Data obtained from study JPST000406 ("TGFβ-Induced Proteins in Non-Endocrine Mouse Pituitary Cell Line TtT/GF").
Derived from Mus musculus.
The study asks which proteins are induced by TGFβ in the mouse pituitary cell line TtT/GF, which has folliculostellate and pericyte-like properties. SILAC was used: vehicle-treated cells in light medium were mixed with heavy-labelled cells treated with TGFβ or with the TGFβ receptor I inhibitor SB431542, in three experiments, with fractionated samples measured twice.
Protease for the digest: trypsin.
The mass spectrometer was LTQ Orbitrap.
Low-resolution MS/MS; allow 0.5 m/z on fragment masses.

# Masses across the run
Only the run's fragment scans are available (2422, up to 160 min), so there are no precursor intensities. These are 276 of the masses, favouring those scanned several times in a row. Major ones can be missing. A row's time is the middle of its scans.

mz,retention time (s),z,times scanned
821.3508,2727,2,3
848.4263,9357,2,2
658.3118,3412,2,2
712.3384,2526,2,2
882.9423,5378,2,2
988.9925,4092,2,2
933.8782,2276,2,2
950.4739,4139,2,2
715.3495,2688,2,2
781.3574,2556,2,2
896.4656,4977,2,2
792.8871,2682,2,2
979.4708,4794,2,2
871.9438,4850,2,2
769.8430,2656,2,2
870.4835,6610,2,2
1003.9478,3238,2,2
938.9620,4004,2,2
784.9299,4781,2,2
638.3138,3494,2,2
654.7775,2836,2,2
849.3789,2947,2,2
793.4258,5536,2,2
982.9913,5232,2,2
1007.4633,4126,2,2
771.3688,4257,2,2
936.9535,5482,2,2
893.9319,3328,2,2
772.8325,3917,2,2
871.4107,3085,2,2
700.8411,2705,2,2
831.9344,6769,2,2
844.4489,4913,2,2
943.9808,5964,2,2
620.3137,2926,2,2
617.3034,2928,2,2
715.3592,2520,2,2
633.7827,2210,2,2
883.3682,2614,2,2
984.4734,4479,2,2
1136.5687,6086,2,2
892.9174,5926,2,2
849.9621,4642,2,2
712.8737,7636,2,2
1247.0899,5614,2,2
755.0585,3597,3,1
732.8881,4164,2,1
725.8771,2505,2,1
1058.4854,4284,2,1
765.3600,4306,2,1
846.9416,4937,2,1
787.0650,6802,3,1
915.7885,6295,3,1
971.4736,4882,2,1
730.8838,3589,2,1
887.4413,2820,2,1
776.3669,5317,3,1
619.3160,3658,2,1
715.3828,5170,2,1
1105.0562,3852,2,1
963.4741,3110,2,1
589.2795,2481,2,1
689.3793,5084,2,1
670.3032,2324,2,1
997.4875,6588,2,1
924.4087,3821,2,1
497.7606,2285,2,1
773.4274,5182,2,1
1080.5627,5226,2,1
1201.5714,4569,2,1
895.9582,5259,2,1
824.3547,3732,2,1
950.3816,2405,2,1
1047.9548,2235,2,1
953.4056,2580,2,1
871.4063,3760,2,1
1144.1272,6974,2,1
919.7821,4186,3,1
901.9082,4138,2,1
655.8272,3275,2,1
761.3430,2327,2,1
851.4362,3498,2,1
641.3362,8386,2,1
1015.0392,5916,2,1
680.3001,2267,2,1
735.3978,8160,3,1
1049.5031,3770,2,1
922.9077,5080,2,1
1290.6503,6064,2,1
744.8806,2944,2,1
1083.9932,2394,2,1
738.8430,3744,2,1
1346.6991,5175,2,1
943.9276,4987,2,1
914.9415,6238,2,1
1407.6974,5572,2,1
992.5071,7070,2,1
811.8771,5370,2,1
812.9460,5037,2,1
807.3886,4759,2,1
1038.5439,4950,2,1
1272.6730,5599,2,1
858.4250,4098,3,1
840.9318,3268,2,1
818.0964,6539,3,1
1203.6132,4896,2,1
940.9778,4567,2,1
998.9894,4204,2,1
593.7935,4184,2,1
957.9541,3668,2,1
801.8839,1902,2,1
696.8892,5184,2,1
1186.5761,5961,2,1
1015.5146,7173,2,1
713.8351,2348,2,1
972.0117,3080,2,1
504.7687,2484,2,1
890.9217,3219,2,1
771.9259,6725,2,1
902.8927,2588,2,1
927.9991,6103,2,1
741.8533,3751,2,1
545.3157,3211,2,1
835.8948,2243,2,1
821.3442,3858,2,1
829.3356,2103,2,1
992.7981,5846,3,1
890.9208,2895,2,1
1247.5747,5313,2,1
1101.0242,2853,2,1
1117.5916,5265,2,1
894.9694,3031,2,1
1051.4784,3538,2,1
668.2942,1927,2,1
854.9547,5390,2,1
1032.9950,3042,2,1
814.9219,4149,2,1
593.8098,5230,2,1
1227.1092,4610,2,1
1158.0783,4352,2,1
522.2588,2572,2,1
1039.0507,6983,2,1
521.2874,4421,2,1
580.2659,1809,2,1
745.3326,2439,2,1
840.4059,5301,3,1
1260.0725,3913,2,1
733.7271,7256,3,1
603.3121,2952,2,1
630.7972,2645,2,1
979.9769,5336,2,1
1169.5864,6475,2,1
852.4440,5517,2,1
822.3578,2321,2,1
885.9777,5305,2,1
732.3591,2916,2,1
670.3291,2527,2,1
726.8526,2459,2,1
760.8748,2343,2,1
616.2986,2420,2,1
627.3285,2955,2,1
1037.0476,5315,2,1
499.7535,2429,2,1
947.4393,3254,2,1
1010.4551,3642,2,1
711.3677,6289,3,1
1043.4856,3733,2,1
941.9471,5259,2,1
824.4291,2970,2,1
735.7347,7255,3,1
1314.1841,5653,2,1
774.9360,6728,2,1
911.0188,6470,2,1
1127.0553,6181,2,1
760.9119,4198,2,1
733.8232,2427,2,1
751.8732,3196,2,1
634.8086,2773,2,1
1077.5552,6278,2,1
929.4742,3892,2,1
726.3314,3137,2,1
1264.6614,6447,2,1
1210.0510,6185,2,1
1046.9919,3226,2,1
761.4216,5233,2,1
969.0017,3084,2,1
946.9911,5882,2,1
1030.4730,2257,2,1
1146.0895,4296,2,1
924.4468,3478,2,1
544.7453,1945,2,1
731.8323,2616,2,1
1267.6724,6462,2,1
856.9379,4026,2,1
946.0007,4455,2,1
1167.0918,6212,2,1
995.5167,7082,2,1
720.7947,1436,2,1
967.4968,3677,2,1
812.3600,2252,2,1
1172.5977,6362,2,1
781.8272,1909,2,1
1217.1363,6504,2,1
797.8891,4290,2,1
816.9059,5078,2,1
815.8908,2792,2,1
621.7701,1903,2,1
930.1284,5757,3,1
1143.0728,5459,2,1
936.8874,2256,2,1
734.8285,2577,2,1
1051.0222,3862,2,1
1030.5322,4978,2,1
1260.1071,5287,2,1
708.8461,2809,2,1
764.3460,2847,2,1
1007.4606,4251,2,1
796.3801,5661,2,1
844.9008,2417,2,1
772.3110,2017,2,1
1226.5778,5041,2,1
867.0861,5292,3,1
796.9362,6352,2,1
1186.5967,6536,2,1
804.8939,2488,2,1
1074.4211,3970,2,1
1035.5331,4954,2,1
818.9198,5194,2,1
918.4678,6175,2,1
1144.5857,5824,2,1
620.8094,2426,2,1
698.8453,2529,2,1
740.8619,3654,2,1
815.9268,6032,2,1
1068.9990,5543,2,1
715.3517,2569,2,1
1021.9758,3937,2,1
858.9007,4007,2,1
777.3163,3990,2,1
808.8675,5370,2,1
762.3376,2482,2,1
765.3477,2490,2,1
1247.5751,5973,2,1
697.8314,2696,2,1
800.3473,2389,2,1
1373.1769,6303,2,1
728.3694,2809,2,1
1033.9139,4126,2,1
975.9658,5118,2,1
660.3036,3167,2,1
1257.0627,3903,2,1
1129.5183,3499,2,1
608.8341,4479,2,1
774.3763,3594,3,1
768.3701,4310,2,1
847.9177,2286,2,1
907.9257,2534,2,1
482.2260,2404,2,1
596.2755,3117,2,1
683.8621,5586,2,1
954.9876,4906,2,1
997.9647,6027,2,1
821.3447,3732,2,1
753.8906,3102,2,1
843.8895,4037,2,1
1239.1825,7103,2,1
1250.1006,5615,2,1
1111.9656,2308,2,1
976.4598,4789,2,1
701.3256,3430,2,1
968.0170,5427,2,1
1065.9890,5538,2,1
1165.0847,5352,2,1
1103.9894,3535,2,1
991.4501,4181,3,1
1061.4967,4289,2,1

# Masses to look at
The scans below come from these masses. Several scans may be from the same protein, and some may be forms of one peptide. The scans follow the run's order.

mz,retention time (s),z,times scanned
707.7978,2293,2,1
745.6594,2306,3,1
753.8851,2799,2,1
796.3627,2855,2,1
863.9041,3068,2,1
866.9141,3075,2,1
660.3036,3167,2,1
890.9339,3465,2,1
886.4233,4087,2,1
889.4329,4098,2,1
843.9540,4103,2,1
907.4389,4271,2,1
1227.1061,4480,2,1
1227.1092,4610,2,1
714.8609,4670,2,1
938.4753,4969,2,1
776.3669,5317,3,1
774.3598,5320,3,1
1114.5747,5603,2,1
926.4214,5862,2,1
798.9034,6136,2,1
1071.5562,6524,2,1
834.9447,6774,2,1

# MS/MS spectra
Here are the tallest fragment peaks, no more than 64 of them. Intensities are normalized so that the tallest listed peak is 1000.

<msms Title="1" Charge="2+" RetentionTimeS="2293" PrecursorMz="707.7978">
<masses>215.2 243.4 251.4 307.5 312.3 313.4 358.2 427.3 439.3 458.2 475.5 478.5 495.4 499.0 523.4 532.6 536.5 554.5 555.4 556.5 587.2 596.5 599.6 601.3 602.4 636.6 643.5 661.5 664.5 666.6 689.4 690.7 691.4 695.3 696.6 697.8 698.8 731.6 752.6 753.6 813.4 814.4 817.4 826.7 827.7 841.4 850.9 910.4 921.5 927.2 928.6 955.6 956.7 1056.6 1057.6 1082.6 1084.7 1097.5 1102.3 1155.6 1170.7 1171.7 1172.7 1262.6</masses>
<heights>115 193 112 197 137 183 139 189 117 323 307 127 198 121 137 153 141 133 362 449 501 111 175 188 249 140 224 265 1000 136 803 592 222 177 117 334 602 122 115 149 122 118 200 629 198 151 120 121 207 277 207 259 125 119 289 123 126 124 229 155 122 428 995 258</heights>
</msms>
Peak labels:
y2+ 313.4
y4+ 556.5
y7+ 928.6
y8+ 1057.6
y9+ 1172.7
y9++ 587.2
b2+ 243.4
b3+ 358.2
b5+ 602.4
b6+ 731.6
b10+ 1262.6
a2+ 215.2
precursor-H2O++ 698.8
Peptide matches:
1. IEDEDEQGWC[+57.0215]K[+6.0201] (0.99)
Source protein: Protein kinase C and casein kinase substrate in neurons protein 2 (Pacsin2, Q9WVE8)

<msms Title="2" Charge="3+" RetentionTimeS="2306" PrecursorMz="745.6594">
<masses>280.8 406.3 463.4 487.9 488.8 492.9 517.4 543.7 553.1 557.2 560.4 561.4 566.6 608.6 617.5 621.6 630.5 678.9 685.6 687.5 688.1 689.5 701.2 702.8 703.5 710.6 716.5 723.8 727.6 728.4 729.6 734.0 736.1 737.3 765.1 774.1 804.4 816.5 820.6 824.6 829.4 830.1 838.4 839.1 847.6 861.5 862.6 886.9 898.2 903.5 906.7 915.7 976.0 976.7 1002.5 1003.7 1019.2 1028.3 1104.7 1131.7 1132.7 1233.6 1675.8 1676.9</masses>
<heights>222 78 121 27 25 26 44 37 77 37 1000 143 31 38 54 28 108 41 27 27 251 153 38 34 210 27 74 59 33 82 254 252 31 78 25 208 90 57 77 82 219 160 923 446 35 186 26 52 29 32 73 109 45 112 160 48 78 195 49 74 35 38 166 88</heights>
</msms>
Peak labels:
y3+ 406.3
y4+ 463.4
y5+ 560.4
y5++ 280.8
y6+ 689.5
y7+ 804.4
y8+ 861.5
y9+ 976.7
y10+ 1104.7
y10++ 553.1
y11+ 1233.6
y11++ 617.5
y13++ 710.6
b6+ 816.5
b7+ 903.5
b8+ 1002.5
b9+ 1131.7
b9++ 566.6
b10++ 630.5
b11++ 688.1
b12++ 716.5
b13++ 774.1
b14+ 1675.8
b14++ 838.4
b15++ 886.9
b16++ 915.7
b18++ 1028.3
b11-H2O++ 678.9
b14-H2O++ 829.4
y5+ 13C 561.4
y8+ 13C 862.6
b8+ 13C 1003.7
b9+ 13C 1132.7
b14+ 13C 1676.9
Peptide matches:
1. MR[+6.0201]EDYDSVEQDGDEPGPQR[+6.0201] (0.99)
Source protein: RNA-binding protein 8A (Rbm8a, Q9CWZ3)

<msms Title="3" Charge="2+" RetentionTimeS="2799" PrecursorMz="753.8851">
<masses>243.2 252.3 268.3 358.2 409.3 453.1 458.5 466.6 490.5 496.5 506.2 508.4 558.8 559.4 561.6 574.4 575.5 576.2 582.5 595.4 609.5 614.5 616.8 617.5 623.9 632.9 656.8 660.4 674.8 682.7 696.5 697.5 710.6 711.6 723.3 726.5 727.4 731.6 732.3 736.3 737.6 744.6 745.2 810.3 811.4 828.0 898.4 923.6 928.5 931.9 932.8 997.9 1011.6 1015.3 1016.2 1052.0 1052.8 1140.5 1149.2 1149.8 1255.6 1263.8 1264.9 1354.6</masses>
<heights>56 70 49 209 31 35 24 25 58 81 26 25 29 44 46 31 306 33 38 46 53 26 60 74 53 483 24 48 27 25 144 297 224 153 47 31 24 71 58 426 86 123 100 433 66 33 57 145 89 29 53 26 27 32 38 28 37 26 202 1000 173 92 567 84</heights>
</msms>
Peak labels:
y2+ 252.3
y4+ 496.5
y5+ 609.5
y6+ 696.5
y7+ 810.3
y8+ 923.6
y9+ 1052.8
y10+ 1149.8
y10++ 575.5
y11+ 1264.9
y11++ 632.9
b2+ 243.2
b3+ 358.2
b6+ 697.5
b8+ 898.4
b9+ 1011.6
b10+ 1140.5
b11+ 1255.6
b12+ 1354.6
precursor-H2O++ 744.6
Peptide matches:
1. IEDPEINSIEDVK[+6.0201] (0.99)
Source protein: Protein RRP5 homolog (Pdcd11, Q6NS46)

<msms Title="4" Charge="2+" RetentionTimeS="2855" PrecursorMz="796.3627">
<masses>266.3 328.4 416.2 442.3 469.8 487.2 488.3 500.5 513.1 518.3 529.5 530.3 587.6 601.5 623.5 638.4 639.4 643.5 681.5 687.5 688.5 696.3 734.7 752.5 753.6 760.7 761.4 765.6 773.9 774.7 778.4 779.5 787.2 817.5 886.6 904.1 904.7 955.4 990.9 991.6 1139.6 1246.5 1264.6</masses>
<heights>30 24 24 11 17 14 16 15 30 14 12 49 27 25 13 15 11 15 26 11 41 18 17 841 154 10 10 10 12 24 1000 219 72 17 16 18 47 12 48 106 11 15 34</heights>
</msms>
Peak labels:
y2+ 328.4
y5+ 587.6
y9+ 991.6
y14++ 752.5
b6+ 601.5
b13+ 1264.6
Peptide matches:
1. SLGDDISSETSGDFR[+6.0201] (0.99)
Source protein: Annexin A3 (Anxa3, O35639)

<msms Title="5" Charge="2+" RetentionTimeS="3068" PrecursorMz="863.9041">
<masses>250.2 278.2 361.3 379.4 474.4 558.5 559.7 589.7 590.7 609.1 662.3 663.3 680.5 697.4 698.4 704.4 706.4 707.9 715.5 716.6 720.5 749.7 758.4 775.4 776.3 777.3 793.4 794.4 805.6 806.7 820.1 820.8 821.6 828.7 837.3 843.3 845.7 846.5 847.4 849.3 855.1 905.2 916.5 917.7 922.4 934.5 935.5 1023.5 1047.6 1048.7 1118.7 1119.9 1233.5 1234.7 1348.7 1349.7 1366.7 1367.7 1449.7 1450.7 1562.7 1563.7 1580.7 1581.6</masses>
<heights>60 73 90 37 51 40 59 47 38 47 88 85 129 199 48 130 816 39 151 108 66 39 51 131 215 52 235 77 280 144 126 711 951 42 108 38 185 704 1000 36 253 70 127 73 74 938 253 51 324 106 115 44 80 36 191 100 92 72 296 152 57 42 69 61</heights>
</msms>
Peak labels:
y3+ 361.3
y4+ 474.4
y6+ 704.4
y7+ 805.6
y8+ 934.5
y9+ 1047.6
y10+ 1118.7
y12+ 1348.7
y13+ 1449.7
b2+ 278.2
b3+ 379.4
b6+ 680.5
b7+ 793.4
b8+ 922.4
b9+ 1023.5
b12+ 1366.7
b14+ 1580.7
y8-H2O+ 916.5
b6-H2O+ 662.3
b7-H2O+ 775.4
b14-H2O+ 1562.7
a2+ 250.2
precursor-H2O++ 855.1
b7+ 13C 794.4
y7+ 13C 806.7
y8-H2O+ 13C 917.7
y8+ 13C 935.5
y9+ 13C 1048.7
y12+ 13C 1349.7
b12+ 13C 1367.7
y13+ 13C 1450.7
b14+ 13C 1581.6
Peptide matches:
1. NYTDDAIETDDLTIK (0.99)
Source protein: Proteasome subunit alpha type-7 (Psma7, Q9Z2U0)

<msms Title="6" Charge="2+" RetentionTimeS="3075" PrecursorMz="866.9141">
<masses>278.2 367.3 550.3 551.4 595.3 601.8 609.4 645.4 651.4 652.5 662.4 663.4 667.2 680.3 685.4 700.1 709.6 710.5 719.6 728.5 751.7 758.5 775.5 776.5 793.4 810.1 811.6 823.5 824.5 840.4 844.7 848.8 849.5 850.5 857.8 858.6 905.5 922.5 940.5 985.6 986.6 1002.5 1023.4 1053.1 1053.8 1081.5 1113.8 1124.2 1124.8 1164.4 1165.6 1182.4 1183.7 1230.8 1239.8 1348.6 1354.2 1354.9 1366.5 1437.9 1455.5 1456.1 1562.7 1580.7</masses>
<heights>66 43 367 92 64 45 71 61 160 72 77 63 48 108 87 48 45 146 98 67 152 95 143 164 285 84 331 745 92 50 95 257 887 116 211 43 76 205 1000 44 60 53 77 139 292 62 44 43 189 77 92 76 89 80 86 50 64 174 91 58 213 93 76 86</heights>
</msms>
Relative to scan 5, the neutral mass is about 6.02 Da heavier. The peaks in common include that scan's b2+, b6+, b7+, b8+, b9+, b12+ and b14+. Moved by the same mass: scan 5's y3+ to 367.3, y6+ to 710.5, y7+ to 811.6, y8+ to 940.5, y9+ to 1053.8.
Peak labels:
y3+ 367.3
y5+ 595.3
y6+ 710.5
y7+ 811.6
y8+ 940.5
y9+ 1053.8
y10+ 1124.8
y11+ 1239.8
y12+ 1354.9
y13++ 728.5
y14++ 810.1
b2+ 278.2
b5+ 609.4
b6+ 680.3
b7+ 793.4
b8+ 922.5
b9+ 1023.4
b12+ 1366.5
b14+ 1580.7
y13-H2O+ 1437.9
y13-H2O++ 719.6
b6-H2O+ 662.4
b7-H2O+ 775.5
b7-NH3+ 776.5
b8-NH3+ 905.5
b12-H2O+ 1348.6
b14-H2O+ 1562.7
precursor-H2O++ 857.8
Peptide matches:
1. NYTDDAIETDDLTIK[+6.0201] (0.99)
Source protein: Proteasome subunit alpha type-7 (Psma7, Q9Z2U0)

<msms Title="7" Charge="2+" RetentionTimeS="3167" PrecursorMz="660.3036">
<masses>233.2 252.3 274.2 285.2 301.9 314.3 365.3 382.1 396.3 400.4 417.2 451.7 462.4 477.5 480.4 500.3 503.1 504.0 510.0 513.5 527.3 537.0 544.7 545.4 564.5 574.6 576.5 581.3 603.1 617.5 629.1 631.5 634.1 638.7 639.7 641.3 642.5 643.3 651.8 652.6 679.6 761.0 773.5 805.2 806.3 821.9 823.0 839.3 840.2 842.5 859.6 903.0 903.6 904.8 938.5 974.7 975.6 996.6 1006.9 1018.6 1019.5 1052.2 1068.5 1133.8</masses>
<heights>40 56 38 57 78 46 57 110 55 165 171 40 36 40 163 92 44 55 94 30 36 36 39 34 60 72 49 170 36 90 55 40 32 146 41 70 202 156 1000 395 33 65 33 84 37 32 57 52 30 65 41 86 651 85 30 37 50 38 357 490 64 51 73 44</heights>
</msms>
Peak labels:
y2+ 252.3
y3+ 365.3
y4+ 480.4
y7+ 903.6
y8+ 1018.6
y8++ 510.0
b3+ 417.2
b8+ 1068.5
y4-H2O+ 462.4
a2+ 274.2
precursor-H2O++ 651.8
y7+ 13C 904.8
y8+ 13C 1019.5
Peptide matches:
1. WDDPYYDIAR[+6.0201] (0.99)
Source protein: Rho GTPase-activating protein 1 (Arhgap1, Q5FWK3)

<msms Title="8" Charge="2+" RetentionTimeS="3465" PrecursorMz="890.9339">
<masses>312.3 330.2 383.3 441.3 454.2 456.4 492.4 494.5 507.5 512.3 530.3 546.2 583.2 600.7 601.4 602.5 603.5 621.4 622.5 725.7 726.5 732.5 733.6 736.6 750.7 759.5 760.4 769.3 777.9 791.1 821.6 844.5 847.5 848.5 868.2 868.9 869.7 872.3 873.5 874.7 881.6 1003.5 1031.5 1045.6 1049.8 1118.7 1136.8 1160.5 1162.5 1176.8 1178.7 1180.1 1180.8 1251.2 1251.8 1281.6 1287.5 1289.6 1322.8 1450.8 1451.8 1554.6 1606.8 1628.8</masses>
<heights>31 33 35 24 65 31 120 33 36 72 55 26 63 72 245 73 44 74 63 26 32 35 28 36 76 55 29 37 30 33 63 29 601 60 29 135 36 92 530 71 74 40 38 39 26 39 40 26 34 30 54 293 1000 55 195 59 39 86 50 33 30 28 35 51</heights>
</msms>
Peak labels:
y4+ 492.4
y5+ 621.4
y6+ 736.6
y10+ 1180.8
y11+ 1251.8
y12+ 1322.8
y13++ 726.5
y14++ 791.1
b3+ 330.2
b5+ 530.3
b6+ 601.4
b10+ 1045.6
b11+ 1160.5
b12+ 1289.6
b15+ 1628.8
b3-H2O+ 312.3
b4-H2O+ 441.3
b5-H2O+ 512.3
b6-H2O+ 583.2
b6+ 13C 602.5
Peptide matches:
1. AEEEAAPSIFDEPLEK[+6.0201] (0.99)
Source protein: Leiomodin-1 (Lmod1, Q8BVA4)

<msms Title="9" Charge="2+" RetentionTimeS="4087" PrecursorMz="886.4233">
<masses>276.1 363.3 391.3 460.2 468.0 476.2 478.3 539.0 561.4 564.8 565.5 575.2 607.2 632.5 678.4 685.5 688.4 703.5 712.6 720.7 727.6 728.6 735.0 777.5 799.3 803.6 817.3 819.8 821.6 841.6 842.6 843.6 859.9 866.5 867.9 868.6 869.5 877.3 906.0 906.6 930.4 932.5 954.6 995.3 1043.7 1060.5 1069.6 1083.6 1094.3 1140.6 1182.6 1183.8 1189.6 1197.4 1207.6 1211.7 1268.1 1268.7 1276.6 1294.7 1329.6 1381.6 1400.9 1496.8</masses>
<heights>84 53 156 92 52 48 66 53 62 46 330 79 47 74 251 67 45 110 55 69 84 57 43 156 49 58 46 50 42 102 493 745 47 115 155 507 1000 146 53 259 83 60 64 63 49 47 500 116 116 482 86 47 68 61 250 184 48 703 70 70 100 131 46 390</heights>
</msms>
Peak labels:
y4+ 478.3
y5+ 565.5
y6+ 678.4
y7+ 777.5
y8+ 906.6
y9+ 1069.6
y10+ 1140.6
y11+ 1211.7
y12+ 1268.7
y14+ 1496.8
b3+ 391.3
b5+ 561.4
b6+ 632.5
b7+ 703.5
b8+ 866.5
b11+ 1207.6
b12+ 1294.7
y4-H2O+ 460.2
b7-H2O+ 685.5
b12-H2O+ 1276.6
y2+ or b2+ 276.1
precursor-H2O++ 877.3
Peptide matches:
1. FQDLGAAYEVLSDSEK (0.99)
Source protein: DnaJ homolog subfamily B member 11 (Dnajb11, Q99KV1)

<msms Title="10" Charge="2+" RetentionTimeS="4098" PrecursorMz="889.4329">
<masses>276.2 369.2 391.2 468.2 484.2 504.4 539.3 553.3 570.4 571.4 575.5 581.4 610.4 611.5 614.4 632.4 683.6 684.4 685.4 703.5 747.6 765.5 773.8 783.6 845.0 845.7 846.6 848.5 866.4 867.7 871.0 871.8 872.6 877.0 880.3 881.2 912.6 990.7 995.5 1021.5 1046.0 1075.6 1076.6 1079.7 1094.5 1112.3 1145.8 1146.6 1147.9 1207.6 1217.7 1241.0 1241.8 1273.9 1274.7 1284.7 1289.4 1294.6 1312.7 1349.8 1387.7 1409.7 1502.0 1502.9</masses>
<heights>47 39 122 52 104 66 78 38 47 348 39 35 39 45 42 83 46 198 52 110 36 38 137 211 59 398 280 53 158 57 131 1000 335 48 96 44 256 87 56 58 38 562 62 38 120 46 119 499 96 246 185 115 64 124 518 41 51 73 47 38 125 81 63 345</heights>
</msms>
Relative to scan 9, the neutral mass is about 6.02 Da heavier. Shared peaks include that scan's b3+, b6+, b7+, b8+, b11+ and b12+. Moved by the same mass: scan 9's y4+ to 484.2, y5+ to 571.4, y6+ to 684.4, y7+ to 783.6, y8+ to 912.6.
Peak labels:
y3+ 369.2
y4+ 484.2
y5+ 571.4
y6+ 684.4
y7+ 783.6
y8+ 912.6
y9+ 1075.6
y10+ 1146.6
y11+ 1217.7
y12+ 1274.7
y13+ 1387.7
y14+ 1502.9
b2+ 276.2
b3+ 391.2
b4+ 504.4
b6+ 632.4
b7+ 703.5
b8+ 866.4
b9+ 995.5
b10+ 1094.5
b11+ 1207.6
b12+ 1294.6
b13+ 1409.7
y5-H2O+ 553.3
y7-H2O+ 765.5
b6-H2O+ 614.4
b8-H2O+ 848.5
precursor-H2O++ 880.3
Peptide matches:
1. FQDLGAAYEVLSDSEK[+6.0201] (0.99)
Source protein: DnaJ homolog subfamily B member 11 (Dnajb11, Q99KV1)

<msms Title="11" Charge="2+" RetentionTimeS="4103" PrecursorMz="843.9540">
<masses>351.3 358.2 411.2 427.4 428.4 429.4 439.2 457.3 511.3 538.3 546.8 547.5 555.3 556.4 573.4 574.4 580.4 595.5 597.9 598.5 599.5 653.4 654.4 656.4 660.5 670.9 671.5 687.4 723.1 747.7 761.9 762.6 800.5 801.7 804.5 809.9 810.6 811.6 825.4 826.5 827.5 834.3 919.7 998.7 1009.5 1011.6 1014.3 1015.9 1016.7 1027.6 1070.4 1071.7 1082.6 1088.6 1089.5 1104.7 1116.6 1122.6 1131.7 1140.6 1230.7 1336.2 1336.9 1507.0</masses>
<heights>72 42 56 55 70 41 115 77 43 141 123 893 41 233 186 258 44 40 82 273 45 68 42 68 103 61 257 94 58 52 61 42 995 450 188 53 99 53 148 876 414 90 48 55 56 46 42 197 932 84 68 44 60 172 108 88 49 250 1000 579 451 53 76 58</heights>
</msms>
Peak labels:
y3+ 351.3
y5+ 547.5
y6+ 660.5
y7+ 747.7
y8+ 804.5
y9+ 919.7
y10+ 1016.7
y11+ 1131.7
y12+ 1230.7
y14++ 723.1
b3+ 358.2
b4+ 457.3
b5+ 556.4
b6+ 671.5
b10+ 1027.6
b11+ 1140.6
y10-H2O+ 998.7
b4-H2O+ 439.2
b5-H2O+ 538.3
b6-H2O+ 653.4
b10-H2O+ 1009.5
b11-H2O+ 1122.6
Peptide matches:
1. ELDVVDPDGSIPVGLR[+6.0201] (0.99)
Source protein: Leiomodin-1 (Lmod1, Q8BVA4)

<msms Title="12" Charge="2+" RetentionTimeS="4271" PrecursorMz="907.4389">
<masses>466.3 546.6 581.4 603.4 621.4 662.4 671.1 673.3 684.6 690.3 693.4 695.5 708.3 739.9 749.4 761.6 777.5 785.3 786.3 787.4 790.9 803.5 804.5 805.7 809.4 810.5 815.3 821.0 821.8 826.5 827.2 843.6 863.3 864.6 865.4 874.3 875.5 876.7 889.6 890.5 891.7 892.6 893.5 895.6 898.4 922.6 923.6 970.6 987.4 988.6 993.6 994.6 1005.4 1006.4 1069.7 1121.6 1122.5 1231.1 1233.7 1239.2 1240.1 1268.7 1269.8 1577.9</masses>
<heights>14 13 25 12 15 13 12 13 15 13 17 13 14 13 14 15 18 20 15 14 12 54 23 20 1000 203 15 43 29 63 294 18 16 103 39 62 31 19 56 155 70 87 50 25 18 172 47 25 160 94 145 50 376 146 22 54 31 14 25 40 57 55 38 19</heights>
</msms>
Peak labels:
y5+ 581.4
y7+ 809.4
y8+ 922.6
y9+ 993.6
y10+ 1121.6
y11+ 1268.7
b8+ 892.6
b9+ 1005.4
b11+ 1233.7
b7-H2O+ 803.5
b8-H2O+ 874.3
b9-H2O+ 987.4
a8+ 864.6
y7+ 13C 810.5
b8+ 13C 893.5
y8+ 13C 923.6
y9+ 13C 994.6
b9+ 13C 1006.4
y10+ 13C 1122.5
y11+ 13C 1269.8
Peptide matches:
1. ISDTEFQALPMDLDGR[+6.0201] (0.99)
Source protein: Integrin alpha-7 (Itga7, Q61738)

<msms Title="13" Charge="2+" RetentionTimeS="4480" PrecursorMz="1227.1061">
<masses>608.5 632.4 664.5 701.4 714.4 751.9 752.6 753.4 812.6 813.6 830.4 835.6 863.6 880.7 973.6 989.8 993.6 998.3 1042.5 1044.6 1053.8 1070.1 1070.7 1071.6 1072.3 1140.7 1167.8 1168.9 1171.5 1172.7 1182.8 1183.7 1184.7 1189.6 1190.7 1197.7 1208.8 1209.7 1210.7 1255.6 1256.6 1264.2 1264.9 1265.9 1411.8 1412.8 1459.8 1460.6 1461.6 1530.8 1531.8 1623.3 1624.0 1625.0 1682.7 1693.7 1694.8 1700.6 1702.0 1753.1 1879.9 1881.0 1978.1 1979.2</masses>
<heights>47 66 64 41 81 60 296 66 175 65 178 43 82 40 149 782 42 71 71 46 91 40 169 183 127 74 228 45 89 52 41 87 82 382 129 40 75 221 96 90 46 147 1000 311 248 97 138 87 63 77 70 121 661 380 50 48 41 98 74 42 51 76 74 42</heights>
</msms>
Peak labels:
y5+ 664.5
y8+ 973.6
y9+ 1070.7
y10+ 1167.8
y11+ 1264.9
y12+ 1411.8
y14+ 1624.0
y15+ 1753.1
y16+ 1881.0
y17+ 1978.1
y17++ 989.8
y18++ 1053.8
b6+ 701.4
b7+ 830.4
b9+ 1042.5
b10+ 1189.6
b10-H2O+ 1171.5
b7-H2O+ or y14++ 812.6
y10+ 13C 1168.9
b10+ 13C 1190.7
y11+ 13C 1265.9
y12+ 13C 1412.8
y14+ 13C 1625.0
y17+ 13C 1979.2
Peptide matches:
1. EAFQPQEPDFPPPPPDLEQLR[+6.0201] (0.99)
Source protein: Vinculin (Vcl, Q64727)

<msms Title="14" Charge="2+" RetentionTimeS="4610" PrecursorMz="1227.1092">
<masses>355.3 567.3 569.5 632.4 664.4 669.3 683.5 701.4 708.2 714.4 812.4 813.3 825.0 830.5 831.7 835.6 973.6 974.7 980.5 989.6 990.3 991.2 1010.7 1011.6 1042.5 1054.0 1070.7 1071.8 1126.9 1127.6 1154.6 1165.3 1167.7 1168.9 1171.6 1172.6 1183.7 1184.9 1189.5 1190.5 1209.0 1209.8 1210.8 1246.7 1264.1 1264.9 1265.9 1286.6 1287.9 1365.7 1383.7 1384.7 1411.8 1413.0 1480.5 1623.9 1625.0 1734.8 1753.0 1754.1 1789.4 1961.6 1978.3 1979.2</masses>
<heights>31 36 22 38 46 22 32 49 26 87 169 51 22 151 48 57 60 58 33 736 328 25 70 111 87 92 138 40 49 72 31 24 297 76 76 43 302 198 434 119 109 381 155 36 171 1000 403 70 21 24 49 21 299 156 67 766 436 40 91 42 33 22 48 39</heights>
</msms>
Same precursor as scan 13, but 2 min later. The peaks in common include that scan's y9+, y10+, y11+, y12+, y14+, y15+, y17++ and y18++.
Peak labels:
y5+ 664.4
y8+ 973.6
y9+ 1070.7
y10+ 1167.7
y11+ 1264.9
y12+ 1411.8
y14+ 1623.9
y15+ 1753.0
y17++ 989.6
y18++ 1054.0
b6+ 701.4
b7+ 830.5
b9+ 1042.5
b10+ 1189.5
b11+ 1286.6
b12+ 1383.7
y11-H2O+ 1246.7
y17-H2O++ 980.5
b6-H2O+ 683.5
b7-H2O+ 812.4
b10-H2O+ 1171.6
b12-H2O+ 1365.7
b7+ 13C 831.7
y9+ 13C 1071.8
b10+ 13C 1190.5
y11+ 13C 1265.9
b12+ 13C 1384.7
y12+ 13C 1413.0
y14+ 13C 1625.0
y15+ 13C 1754.1
Peptide matches:
1. EAFQPQEPDFPPPPPDLEQLR[+6.0201] (0.99)
Source protein: Vinculin (Vcl, Q64727)

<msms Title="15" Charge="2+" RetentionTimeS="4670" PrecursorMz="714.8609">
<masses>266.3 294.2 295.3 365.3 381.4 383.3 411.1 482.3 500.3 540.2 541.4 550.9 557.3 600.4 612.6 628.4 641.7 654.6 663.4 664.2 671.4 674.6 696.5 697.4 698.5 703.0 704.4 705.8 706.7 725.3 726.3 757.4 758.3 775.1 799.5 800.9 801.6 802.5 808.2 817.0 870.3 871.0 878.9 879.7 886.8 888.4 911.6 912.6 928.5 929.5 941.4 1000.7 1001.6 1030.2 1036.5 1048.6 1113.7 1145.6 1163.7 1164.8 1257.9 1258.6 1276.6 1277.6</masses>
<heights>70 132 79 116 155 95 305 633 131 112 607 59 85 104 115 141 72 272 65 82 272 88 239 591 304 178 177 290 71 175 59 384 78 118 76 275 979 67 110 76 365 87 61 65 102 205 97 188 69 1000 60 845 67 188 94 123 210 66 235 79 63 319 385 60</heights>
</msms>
Peak labels:
y2+ 266.3
y3+ 381.4
y4+ 541.4
y5+ 654.6
y6+ 801.6
y7+ 929.5
y8+ 1000.7
y9+ 1113.7
b5+ 500.3
b6+ 628.4
b8+ 888.4
b9+ 1048.6
b10+ 1163.7
b11+ 1276.6
y7-H2O+ 911.6
y7-NH3+ 912.6
b4-H2O+ 411.1
b5-H2O+ 482.3
b7-H2O+ 757.4
b10-H2O+ 1145.6
b11-H2O+ 1258.6
a6+ 600.4
precursor-H2O++ 705.8
y6+ 13C 802.5
y8+ 13C 1001.6
b10+ 13C 1164.8
b11+ 13C 1277.6
Peptide matches:
1. EGEIAQFLC[+57.0215]DIK[+6.0201] (0.99)
Source protein: AH receptor-interacting protein (Aip, O08915)

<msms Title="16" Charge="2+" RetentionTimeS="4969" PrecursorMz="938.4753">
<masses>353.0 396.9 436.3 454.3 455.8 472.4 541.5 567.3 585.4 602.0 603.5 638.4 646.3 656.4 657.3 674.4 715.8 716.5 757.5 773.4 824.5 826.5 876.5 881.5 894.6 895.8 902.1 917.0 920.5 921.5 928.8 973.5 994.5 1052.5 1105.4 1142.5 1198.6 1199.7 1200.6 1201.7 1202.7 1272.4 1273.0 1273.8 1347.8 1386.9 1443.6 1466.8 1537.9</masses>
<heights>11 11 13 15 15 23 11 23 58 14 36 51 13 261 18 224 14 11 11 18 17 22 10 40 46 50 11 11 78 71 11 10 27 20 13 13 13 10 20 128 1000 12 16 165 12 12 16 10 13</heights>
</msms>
Peak labels:
y6+ 638.4
y7+ 824.5
y11+ 1202.7
y12+ 1273.8
b6+ 603.5
b7+ 674.4
b11+ 1052.5
b14+ 1466.8
y8-NH3+ 920.5
b5-H2O+ 472.4
b6-H2O+ 585.4
b7-H2O+ 656.4
b7-H2O+ 13C 657.3
Peptide matches:
1. ESDTGLAPPALWDLAADK[+6.0201] (0.99)
Source protein: 26S proteasome regulatory subunit 7 (Psmc2, P46471)

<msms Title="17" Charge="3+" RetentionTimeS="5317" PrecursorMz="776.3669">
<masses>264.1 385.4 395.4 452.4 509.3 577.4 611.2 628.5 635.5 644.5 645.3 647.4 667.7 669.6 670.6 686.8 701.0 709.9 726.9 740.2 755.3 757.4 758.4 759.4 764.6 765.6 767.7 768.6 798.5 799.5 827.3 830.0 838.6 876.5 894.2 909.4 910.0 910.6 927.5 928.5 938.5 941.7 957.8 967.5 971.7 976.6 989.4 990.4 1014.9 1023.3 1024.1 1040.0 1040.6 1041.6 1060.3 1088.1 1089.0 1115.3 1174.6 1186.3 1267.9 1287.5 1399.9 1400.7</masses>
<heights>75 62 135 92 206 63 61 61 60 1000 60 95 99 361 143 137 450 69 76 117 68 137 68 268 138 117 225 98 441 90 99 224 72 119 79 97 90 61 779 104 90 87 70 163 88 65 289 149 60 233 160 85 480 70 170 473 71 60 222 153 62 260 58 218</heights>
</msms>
Peak labels:
y3+ 395.4
y4+ 452.4
y5+ 509.3
y7+ 798.5
y8+ 927.5
y9+ 1040.6
y10++ 577.4
y11+ 1267.9
y13++ 726.9
b8+ 876.5
b9+ 989.4
b10+ 1060.3
b11+ 1174.6
b12+ 1287.5
b12++ 644.5
b13+ 1400.7
b13++ 701.0
b15++ 830.0
b16++ 910.0
b17++ 938.5
b20++ 1088.1
y2-H2O+ 264.1
y8-H2O+ 909.4
b7-H2O+ 757.4
b12-H2O++ 635.5
y6+ or y12++ 669.6
y7+ 13C 799.5
y8+ 13C 928.5
b9+ 13C 990.4
y9+ 13C 1041.6
Peptide matches:
1. MAEDQAETIANLIEEC[+57.0215]GGLEK[+6.0201] (0.99)
Source protein: Importin subunit alpha-3 (Kpna4, O35343)

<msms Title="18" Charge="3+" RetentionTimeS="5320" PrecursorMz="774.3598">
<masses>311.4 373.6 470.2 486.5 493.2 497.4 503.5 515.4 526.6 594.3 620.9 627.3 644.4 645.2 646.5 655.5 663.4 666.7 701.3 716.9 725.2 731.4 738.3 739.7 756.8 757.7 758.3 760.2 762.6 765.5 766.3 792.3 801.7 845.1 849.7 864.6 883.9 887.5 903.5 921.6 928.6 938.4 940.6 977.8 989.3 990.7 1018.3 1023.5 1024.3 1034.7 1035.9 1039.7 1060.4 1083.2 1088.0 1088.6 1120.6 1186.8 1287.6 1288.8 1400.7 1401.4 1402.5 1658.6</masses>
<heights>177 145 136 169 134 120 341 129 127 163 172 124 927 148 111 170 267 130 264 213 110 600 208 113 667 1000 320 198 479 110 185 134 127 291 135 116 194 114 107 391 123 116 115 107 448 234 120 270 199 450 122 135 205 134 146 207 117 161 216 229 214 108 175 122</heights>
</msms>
Compared with scan 17, this peptide measures about 6.02 Da lighter. Recurring here: scan 17's b9+, b12+, b12++, b13+, b13++ and b20++. Moved by the same mass: that scan's y5+ to 503.5, y7+ to 792.3, y8+ to 921.6, y9+ to 1034.7.
Peak labels:
y5+ 503.5
y6+ 663.4
y7+ 792.3
y8+ 921.6
y9+ 1034.7
y12++ 666.7
b9+ 989.3
b12+ 1287.6
b12++ 644.4
b13+ 1400.7
b13++ 701.3
b19++ 1023.5
b20++ 1088.0
y8-H2O+ 903.5
b7-NH3+ 758.3
b14-H2O++ 756.8
b6+ or y6-NH3+ 646.5
b17++ or y17++ 938.4
b10+ or y19++ 1060.4
y9+ 13C 1035.9
Peptide matches:
1. MAEDQAETIANLIEEC[+57.0215]GGLEK (0.90)
Source protein: Importin subunit alpha-3 (Kpna4, O35343)

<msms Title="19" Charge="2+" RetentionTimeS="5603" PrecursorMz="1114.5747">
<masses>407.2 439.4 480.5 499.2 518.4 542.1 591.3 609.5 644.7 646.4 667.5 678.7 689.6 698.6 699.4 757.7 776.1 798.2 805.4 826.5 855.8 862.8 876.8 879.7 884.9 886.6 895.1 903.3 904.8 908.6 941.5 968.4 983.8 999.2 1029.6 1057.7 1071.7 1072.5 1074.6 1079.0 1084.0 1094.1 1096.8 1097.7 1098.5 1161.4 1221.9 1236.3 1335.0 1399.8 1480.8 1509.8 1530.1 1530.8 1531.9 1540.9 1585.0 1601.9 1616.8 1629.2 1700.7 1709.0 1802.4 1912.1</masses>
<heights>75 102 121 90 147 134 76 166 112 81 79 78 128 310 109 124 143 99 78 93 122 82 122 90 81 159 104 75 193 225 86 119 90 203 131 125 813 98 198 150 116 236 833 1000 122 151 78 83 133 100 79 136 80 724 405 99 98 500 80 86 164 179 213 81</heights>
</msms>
Peak labels:
y8+ 904.8
y10+ 1074.6
y12+ 1335.0
y14+ 1530.8
y15+ 1601.9
b7+ 698.6
b15+ 1540.9
y8-H2O+ 886.6
y15-NH3+ 1585.0
b6-H2O+ 609.5
b17-H2O+ 1709.0
y14+ 13C 1531.9
Peptide matches:
1. DPDVTVAPVFLLGESSVEYGK[+6.0201] (0.65)
2. none of these (0.35)
Source protein: Fatty acid desaturase 3 (Fads3, Q9JJE7), if the peptide is right

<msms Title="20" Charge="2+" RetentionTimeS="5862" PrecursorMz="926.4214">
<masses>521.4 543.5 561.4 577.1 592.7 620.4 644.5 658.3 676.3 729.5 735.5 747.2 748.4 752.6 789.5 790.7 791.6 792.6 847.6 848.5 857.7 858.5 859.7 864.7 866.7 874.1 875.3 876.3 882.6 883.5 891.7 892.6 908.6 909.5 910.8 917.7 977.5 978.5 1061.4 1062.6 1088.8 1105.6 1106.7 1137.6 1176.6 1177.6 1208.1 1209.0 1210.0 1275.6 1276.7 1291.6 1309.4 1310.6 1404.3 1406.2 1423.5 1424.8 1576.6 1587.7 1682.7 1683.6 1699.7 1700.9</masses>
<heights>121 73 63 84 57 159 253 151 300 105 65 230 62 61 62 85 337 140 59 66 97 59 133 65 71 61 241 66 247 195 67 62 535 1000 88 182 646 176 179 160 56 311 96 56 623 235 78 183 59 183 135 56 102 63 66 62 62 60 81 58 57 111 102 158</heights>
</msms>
Peak labels:
y4+ 543.5
y5+ 644.5
y6+ 791.6
y7+ 977.5
y8+ 1105.6
y9+ 1176.6
y10+ 1275.6
b5+ 577.1
b6+ 676.3
b7+ 747.2
b8+ 875.3
b9+ 1061.4
b11+ 1309.4
b12+ 1423.5
b14+ 1699.7
b6-H2O+ 658.3
b11-H2O+ 1291.6
b14-NH3+ 1682.7
precursor-H2O++ 917.7
y6+ 13C 792.6
b8+ 13C 876.3
y7+ 13C 978.5
y8+ 13C 1106.7
y9+ 13C 1177.6
y10+ 13C 1276.7
b11+ 13C 1310.6
Peptide matches:
1. DC[+57.0215]GDEVAQWFTNYLK[+6.0201] (0.99)
Source protein: Mitochondrial amidoxime reducing component 2 (Mtarc2, Q922Q1)

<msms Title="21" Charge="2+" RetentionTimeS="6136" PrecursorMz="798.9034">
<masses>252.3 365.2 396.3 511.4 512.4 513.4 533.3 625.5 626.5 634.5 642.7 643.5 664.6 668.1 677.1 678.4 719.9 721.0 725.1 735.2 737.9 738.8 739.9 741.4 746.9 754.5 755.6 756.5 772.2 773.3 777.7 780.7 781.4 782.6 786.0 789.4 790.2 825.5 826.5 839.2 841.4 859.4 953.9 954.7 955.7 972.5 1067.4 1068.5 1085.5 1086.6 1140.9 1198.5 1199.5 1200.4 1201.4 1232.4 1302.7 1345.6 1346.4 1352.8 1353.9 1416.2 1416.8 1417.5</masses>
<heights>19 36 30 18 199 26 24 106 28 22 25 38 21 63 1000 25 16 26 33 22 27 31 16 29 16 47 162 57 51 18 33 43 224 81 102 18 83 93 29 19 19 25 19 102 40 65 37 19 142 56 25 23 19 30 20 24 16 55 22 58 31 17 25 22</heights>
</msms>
Peak labels:
y3+ 365.2
y4+ 512.4
y5+ 625.5
y7+ 825.5
y8+ 954.7
y11+ 1352.8
y11++ 677.1
y12++ 741.4
b6+ 772.2
b7+ 859.4
b8+ 972.5
b9+ 1085.5
b10+ 1232.4
b11+ 1345.6
b12+ 1416.8
b9-H2O+ 1067.4
precursor-H2O++ 790.2
y4+ 13C 513.4
y5+ 13C 626.5
b6+ 13C 773.3
y7+ 13C 826.5
y8+ 13C 955.7
b9-H2O+ 13C 1068.5
b9+ 13C 1086.6
b11+ 13C 1346.4
y11+ 13C 1353.9
Peptide matches:
1. DEPDWESLIFLAR[+6.0201] (0.99)
Source protein: GMP synthase [glutamine-hydrolyzing] (Gmps, Q3THK7)

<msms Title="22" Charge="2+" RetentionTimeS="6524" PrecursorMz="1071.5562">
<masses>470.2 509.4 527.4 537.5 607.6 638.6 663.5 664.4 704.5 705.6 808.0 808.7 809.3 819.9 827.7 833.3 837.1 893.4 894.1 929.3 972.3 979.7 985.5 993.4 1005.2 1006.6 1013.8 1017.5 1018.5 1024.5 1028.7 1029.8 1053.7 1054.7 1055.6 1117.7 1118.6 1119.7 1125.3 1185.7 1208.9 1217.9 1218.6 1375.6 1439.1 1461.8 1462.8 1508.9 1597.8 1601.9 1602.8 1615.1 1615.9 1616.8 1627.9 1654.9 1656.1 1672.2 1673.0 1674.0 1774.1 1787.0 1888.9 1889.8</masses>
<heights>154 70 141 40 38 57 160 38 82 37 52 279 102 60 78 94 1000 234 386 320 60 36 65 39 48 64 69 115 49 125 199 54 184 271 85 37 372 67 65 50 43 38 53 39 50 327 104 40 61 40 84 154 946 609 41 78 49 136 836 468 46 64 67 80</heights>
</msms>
Peak labels:
y6+ 704.5
y7+ 833.3
y9+ 1017.5
y10+ 1118.6
y13+ 1461.8
y15+ 1615.9
y15++ 808.7
y16+ 1673.0
y16++ 837.1
y17++ 893.4
y18++ 929.3
y19++ 985.5
b6+ 527.4
b11+ 1024.5
b16+ 1601.9
b18+ 1774.1
b19+ 1888.9
y15-H2O+ 1597.8
b6-H2O+ 509.4
b8-H2O+ 663.5
b11-H2O+ 1006.6
y4+ or b5+ 470.2
b8-H2O+ 13C 664.4
y6+ 13C 705.6
y9+ 13C 1018.5
y10+ 13C 1119.7
y13+ 13C 1462.8
y15+ 13C 1616.8
y16+ 13C 1674.0
b19+ 13C 1889.8
Peptide matches:
1. DGLALGPGPFVTALEYATDTK[+6.0201] (0.99)
Source protein: Haloacid dehalogenase-like hydrolase domain-containing protein 2 (Hdhd2, Q3UGR5)

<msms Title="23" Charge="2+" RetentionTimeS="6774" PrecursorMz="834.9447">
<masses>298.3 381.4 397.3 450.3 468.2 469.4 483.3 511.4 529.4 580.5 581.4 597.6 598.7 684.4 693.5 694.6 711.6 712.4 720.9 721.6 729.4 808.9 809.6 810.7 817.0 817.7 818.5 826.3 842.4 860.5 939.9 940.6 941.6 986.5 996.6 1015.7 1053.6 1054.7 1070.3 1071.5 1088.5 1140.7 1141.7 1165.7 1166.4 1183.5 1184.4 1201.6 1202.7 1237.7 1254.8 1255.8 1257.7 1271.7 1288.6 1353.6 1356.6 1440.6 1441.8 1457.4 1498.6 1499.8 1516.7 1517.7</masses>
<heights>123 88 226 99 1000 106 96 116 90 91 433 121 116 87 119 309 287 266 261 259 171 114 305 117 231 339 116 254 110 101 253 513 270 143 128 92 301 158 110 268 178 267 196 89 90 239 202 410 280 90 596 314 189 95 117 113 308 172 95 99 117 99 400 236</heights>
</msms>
Peak labels:
y3+ 381.4
y4+ 468.2
y5+ 581.4
y6+ 694.6
y7+ 809.6
y8+ 940.6
y9+ 1053.6
y10+ 1140.7
y11+ 1254.8
y13++ 720.9
b5+ 529.4
b7+ 729.4
b8+ 860.5
b10+ 1088.5
b11+ 1201.6
b12+ 1288.6
b14+ 1516.7
y4-H2O+ 450.3
y11-NH3+ 1237.7
b4-H2O+ 397.3
b5-H2O+ 511.4
b8-H2O+ 842.4
b12-NH3+ 1271.7
precursor-H2O++ 826.3
y4+ 13C 469.4
y7+ 13C 810.7
y8+ 13C 941.6
y9+ 13C 1054.7
y10+ 13C 1141.7
b11+ 13C 1202.7
y11+ 13C 1255.8
b14+ 13C 1517.7
Peptide matches:
1. DLSVNSLMDILSEVK[+6.0201] (0.99)
Source protein: Ubiquitin-like modifier-activating enzyme 6 (Uba6, Q8C7R4)

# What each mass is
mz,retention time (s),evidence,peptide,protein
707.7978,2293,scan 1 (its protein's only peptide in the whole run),IEDEDEQGWC[+57.0215]K[+6.0201],Pacsin2 (rests on one peptide)
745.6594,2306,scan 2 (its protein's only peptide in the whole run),MR[+6.0201]EDYDSVEQDGDEPGPQR[+6.0201],Rbm8a (rests on one peptide)
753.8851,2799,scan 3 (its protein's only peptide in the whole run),IEDPEINSIEDVK[+6.0201],Pdcd11 (rests on one peptide)
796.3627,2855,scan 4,SLGDDISSETSGDFR[+6.0201],Anxa3
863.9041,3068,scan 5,NYTDDAIETDDLTIK,Psma7
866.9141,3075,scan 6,NYTDDAIETDDLTIK[+6.0201],Psma7
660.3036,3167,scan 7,WDDPYYDIAR[+6.0201],Arhgap1
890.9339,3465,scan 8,AEEEAAPSIFDEPLEK[+6.0201],Lmod1
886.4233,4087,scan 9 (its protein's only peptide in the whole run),FQDLGAAYEVLSDSEK,Dnajb11 (rests on one peptide)
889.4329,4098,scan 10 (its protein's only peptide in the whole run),FQDLGAAYEVLSDSEK[+6.0201],Dnajb11 (rests on one peptide)
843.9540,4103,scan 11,ELDVVDPDGSIPVGLR[+6.0201],Lmod1
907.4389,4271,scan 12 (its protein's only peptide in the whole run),ISDTEFQALPMDLDGR[+6.0201],Itga7 (rests on one peptide)
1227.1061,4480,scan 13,EAFQPQEPDFPPPPPDLEQLR[+6.0201],Vcl
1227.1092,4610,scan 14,EAFQPQEPDFPPPPPDLEQLR[+6.0201],Vcl
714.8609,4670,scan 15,EGEIAQFLC[+57.0215]DIK[+6.0201],Aip
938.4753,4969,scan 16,ESDTGLAPPALWDLAADK[+6.0201],Psmc2
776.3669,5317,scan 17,MAEDQAETIANLIEEC[+57.0215]GGLEK[+6.0201],Kpna4
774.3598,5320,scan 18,MAEDQAETIANLIEEC[+57.0215]GGLEK,Kpna4
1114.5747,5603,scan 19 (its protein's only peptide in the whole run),DPDVTVAPVFLLGESSVEYGK[+6.0201] (uncertain),"Fads3, if the peptide is right (rests on one peptide)"
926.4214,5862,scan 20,DC[+57.0215]GDEVAQWFTNYLK[+6.0201],Mtarc2
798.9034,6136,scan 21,DEPDWESLIFLAR[+6.0201],Gmps
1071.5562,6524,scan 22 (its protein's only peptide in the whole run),DGLALGPGPFVTALEYATDTK[+6.0201],Hdhd2 (rests on one peptide)
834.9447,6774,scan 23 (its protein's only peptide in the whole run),DLSVNSLMDILSEVK[+6.0201],Uba6 (rests on one peptide)

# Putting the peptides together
- Scans 8 and 11: 2 peptides of Leiomodin-1 (Lmod1, Q8BVA4). These scans cover residues 35-50 and 304-319 of its 595 residues.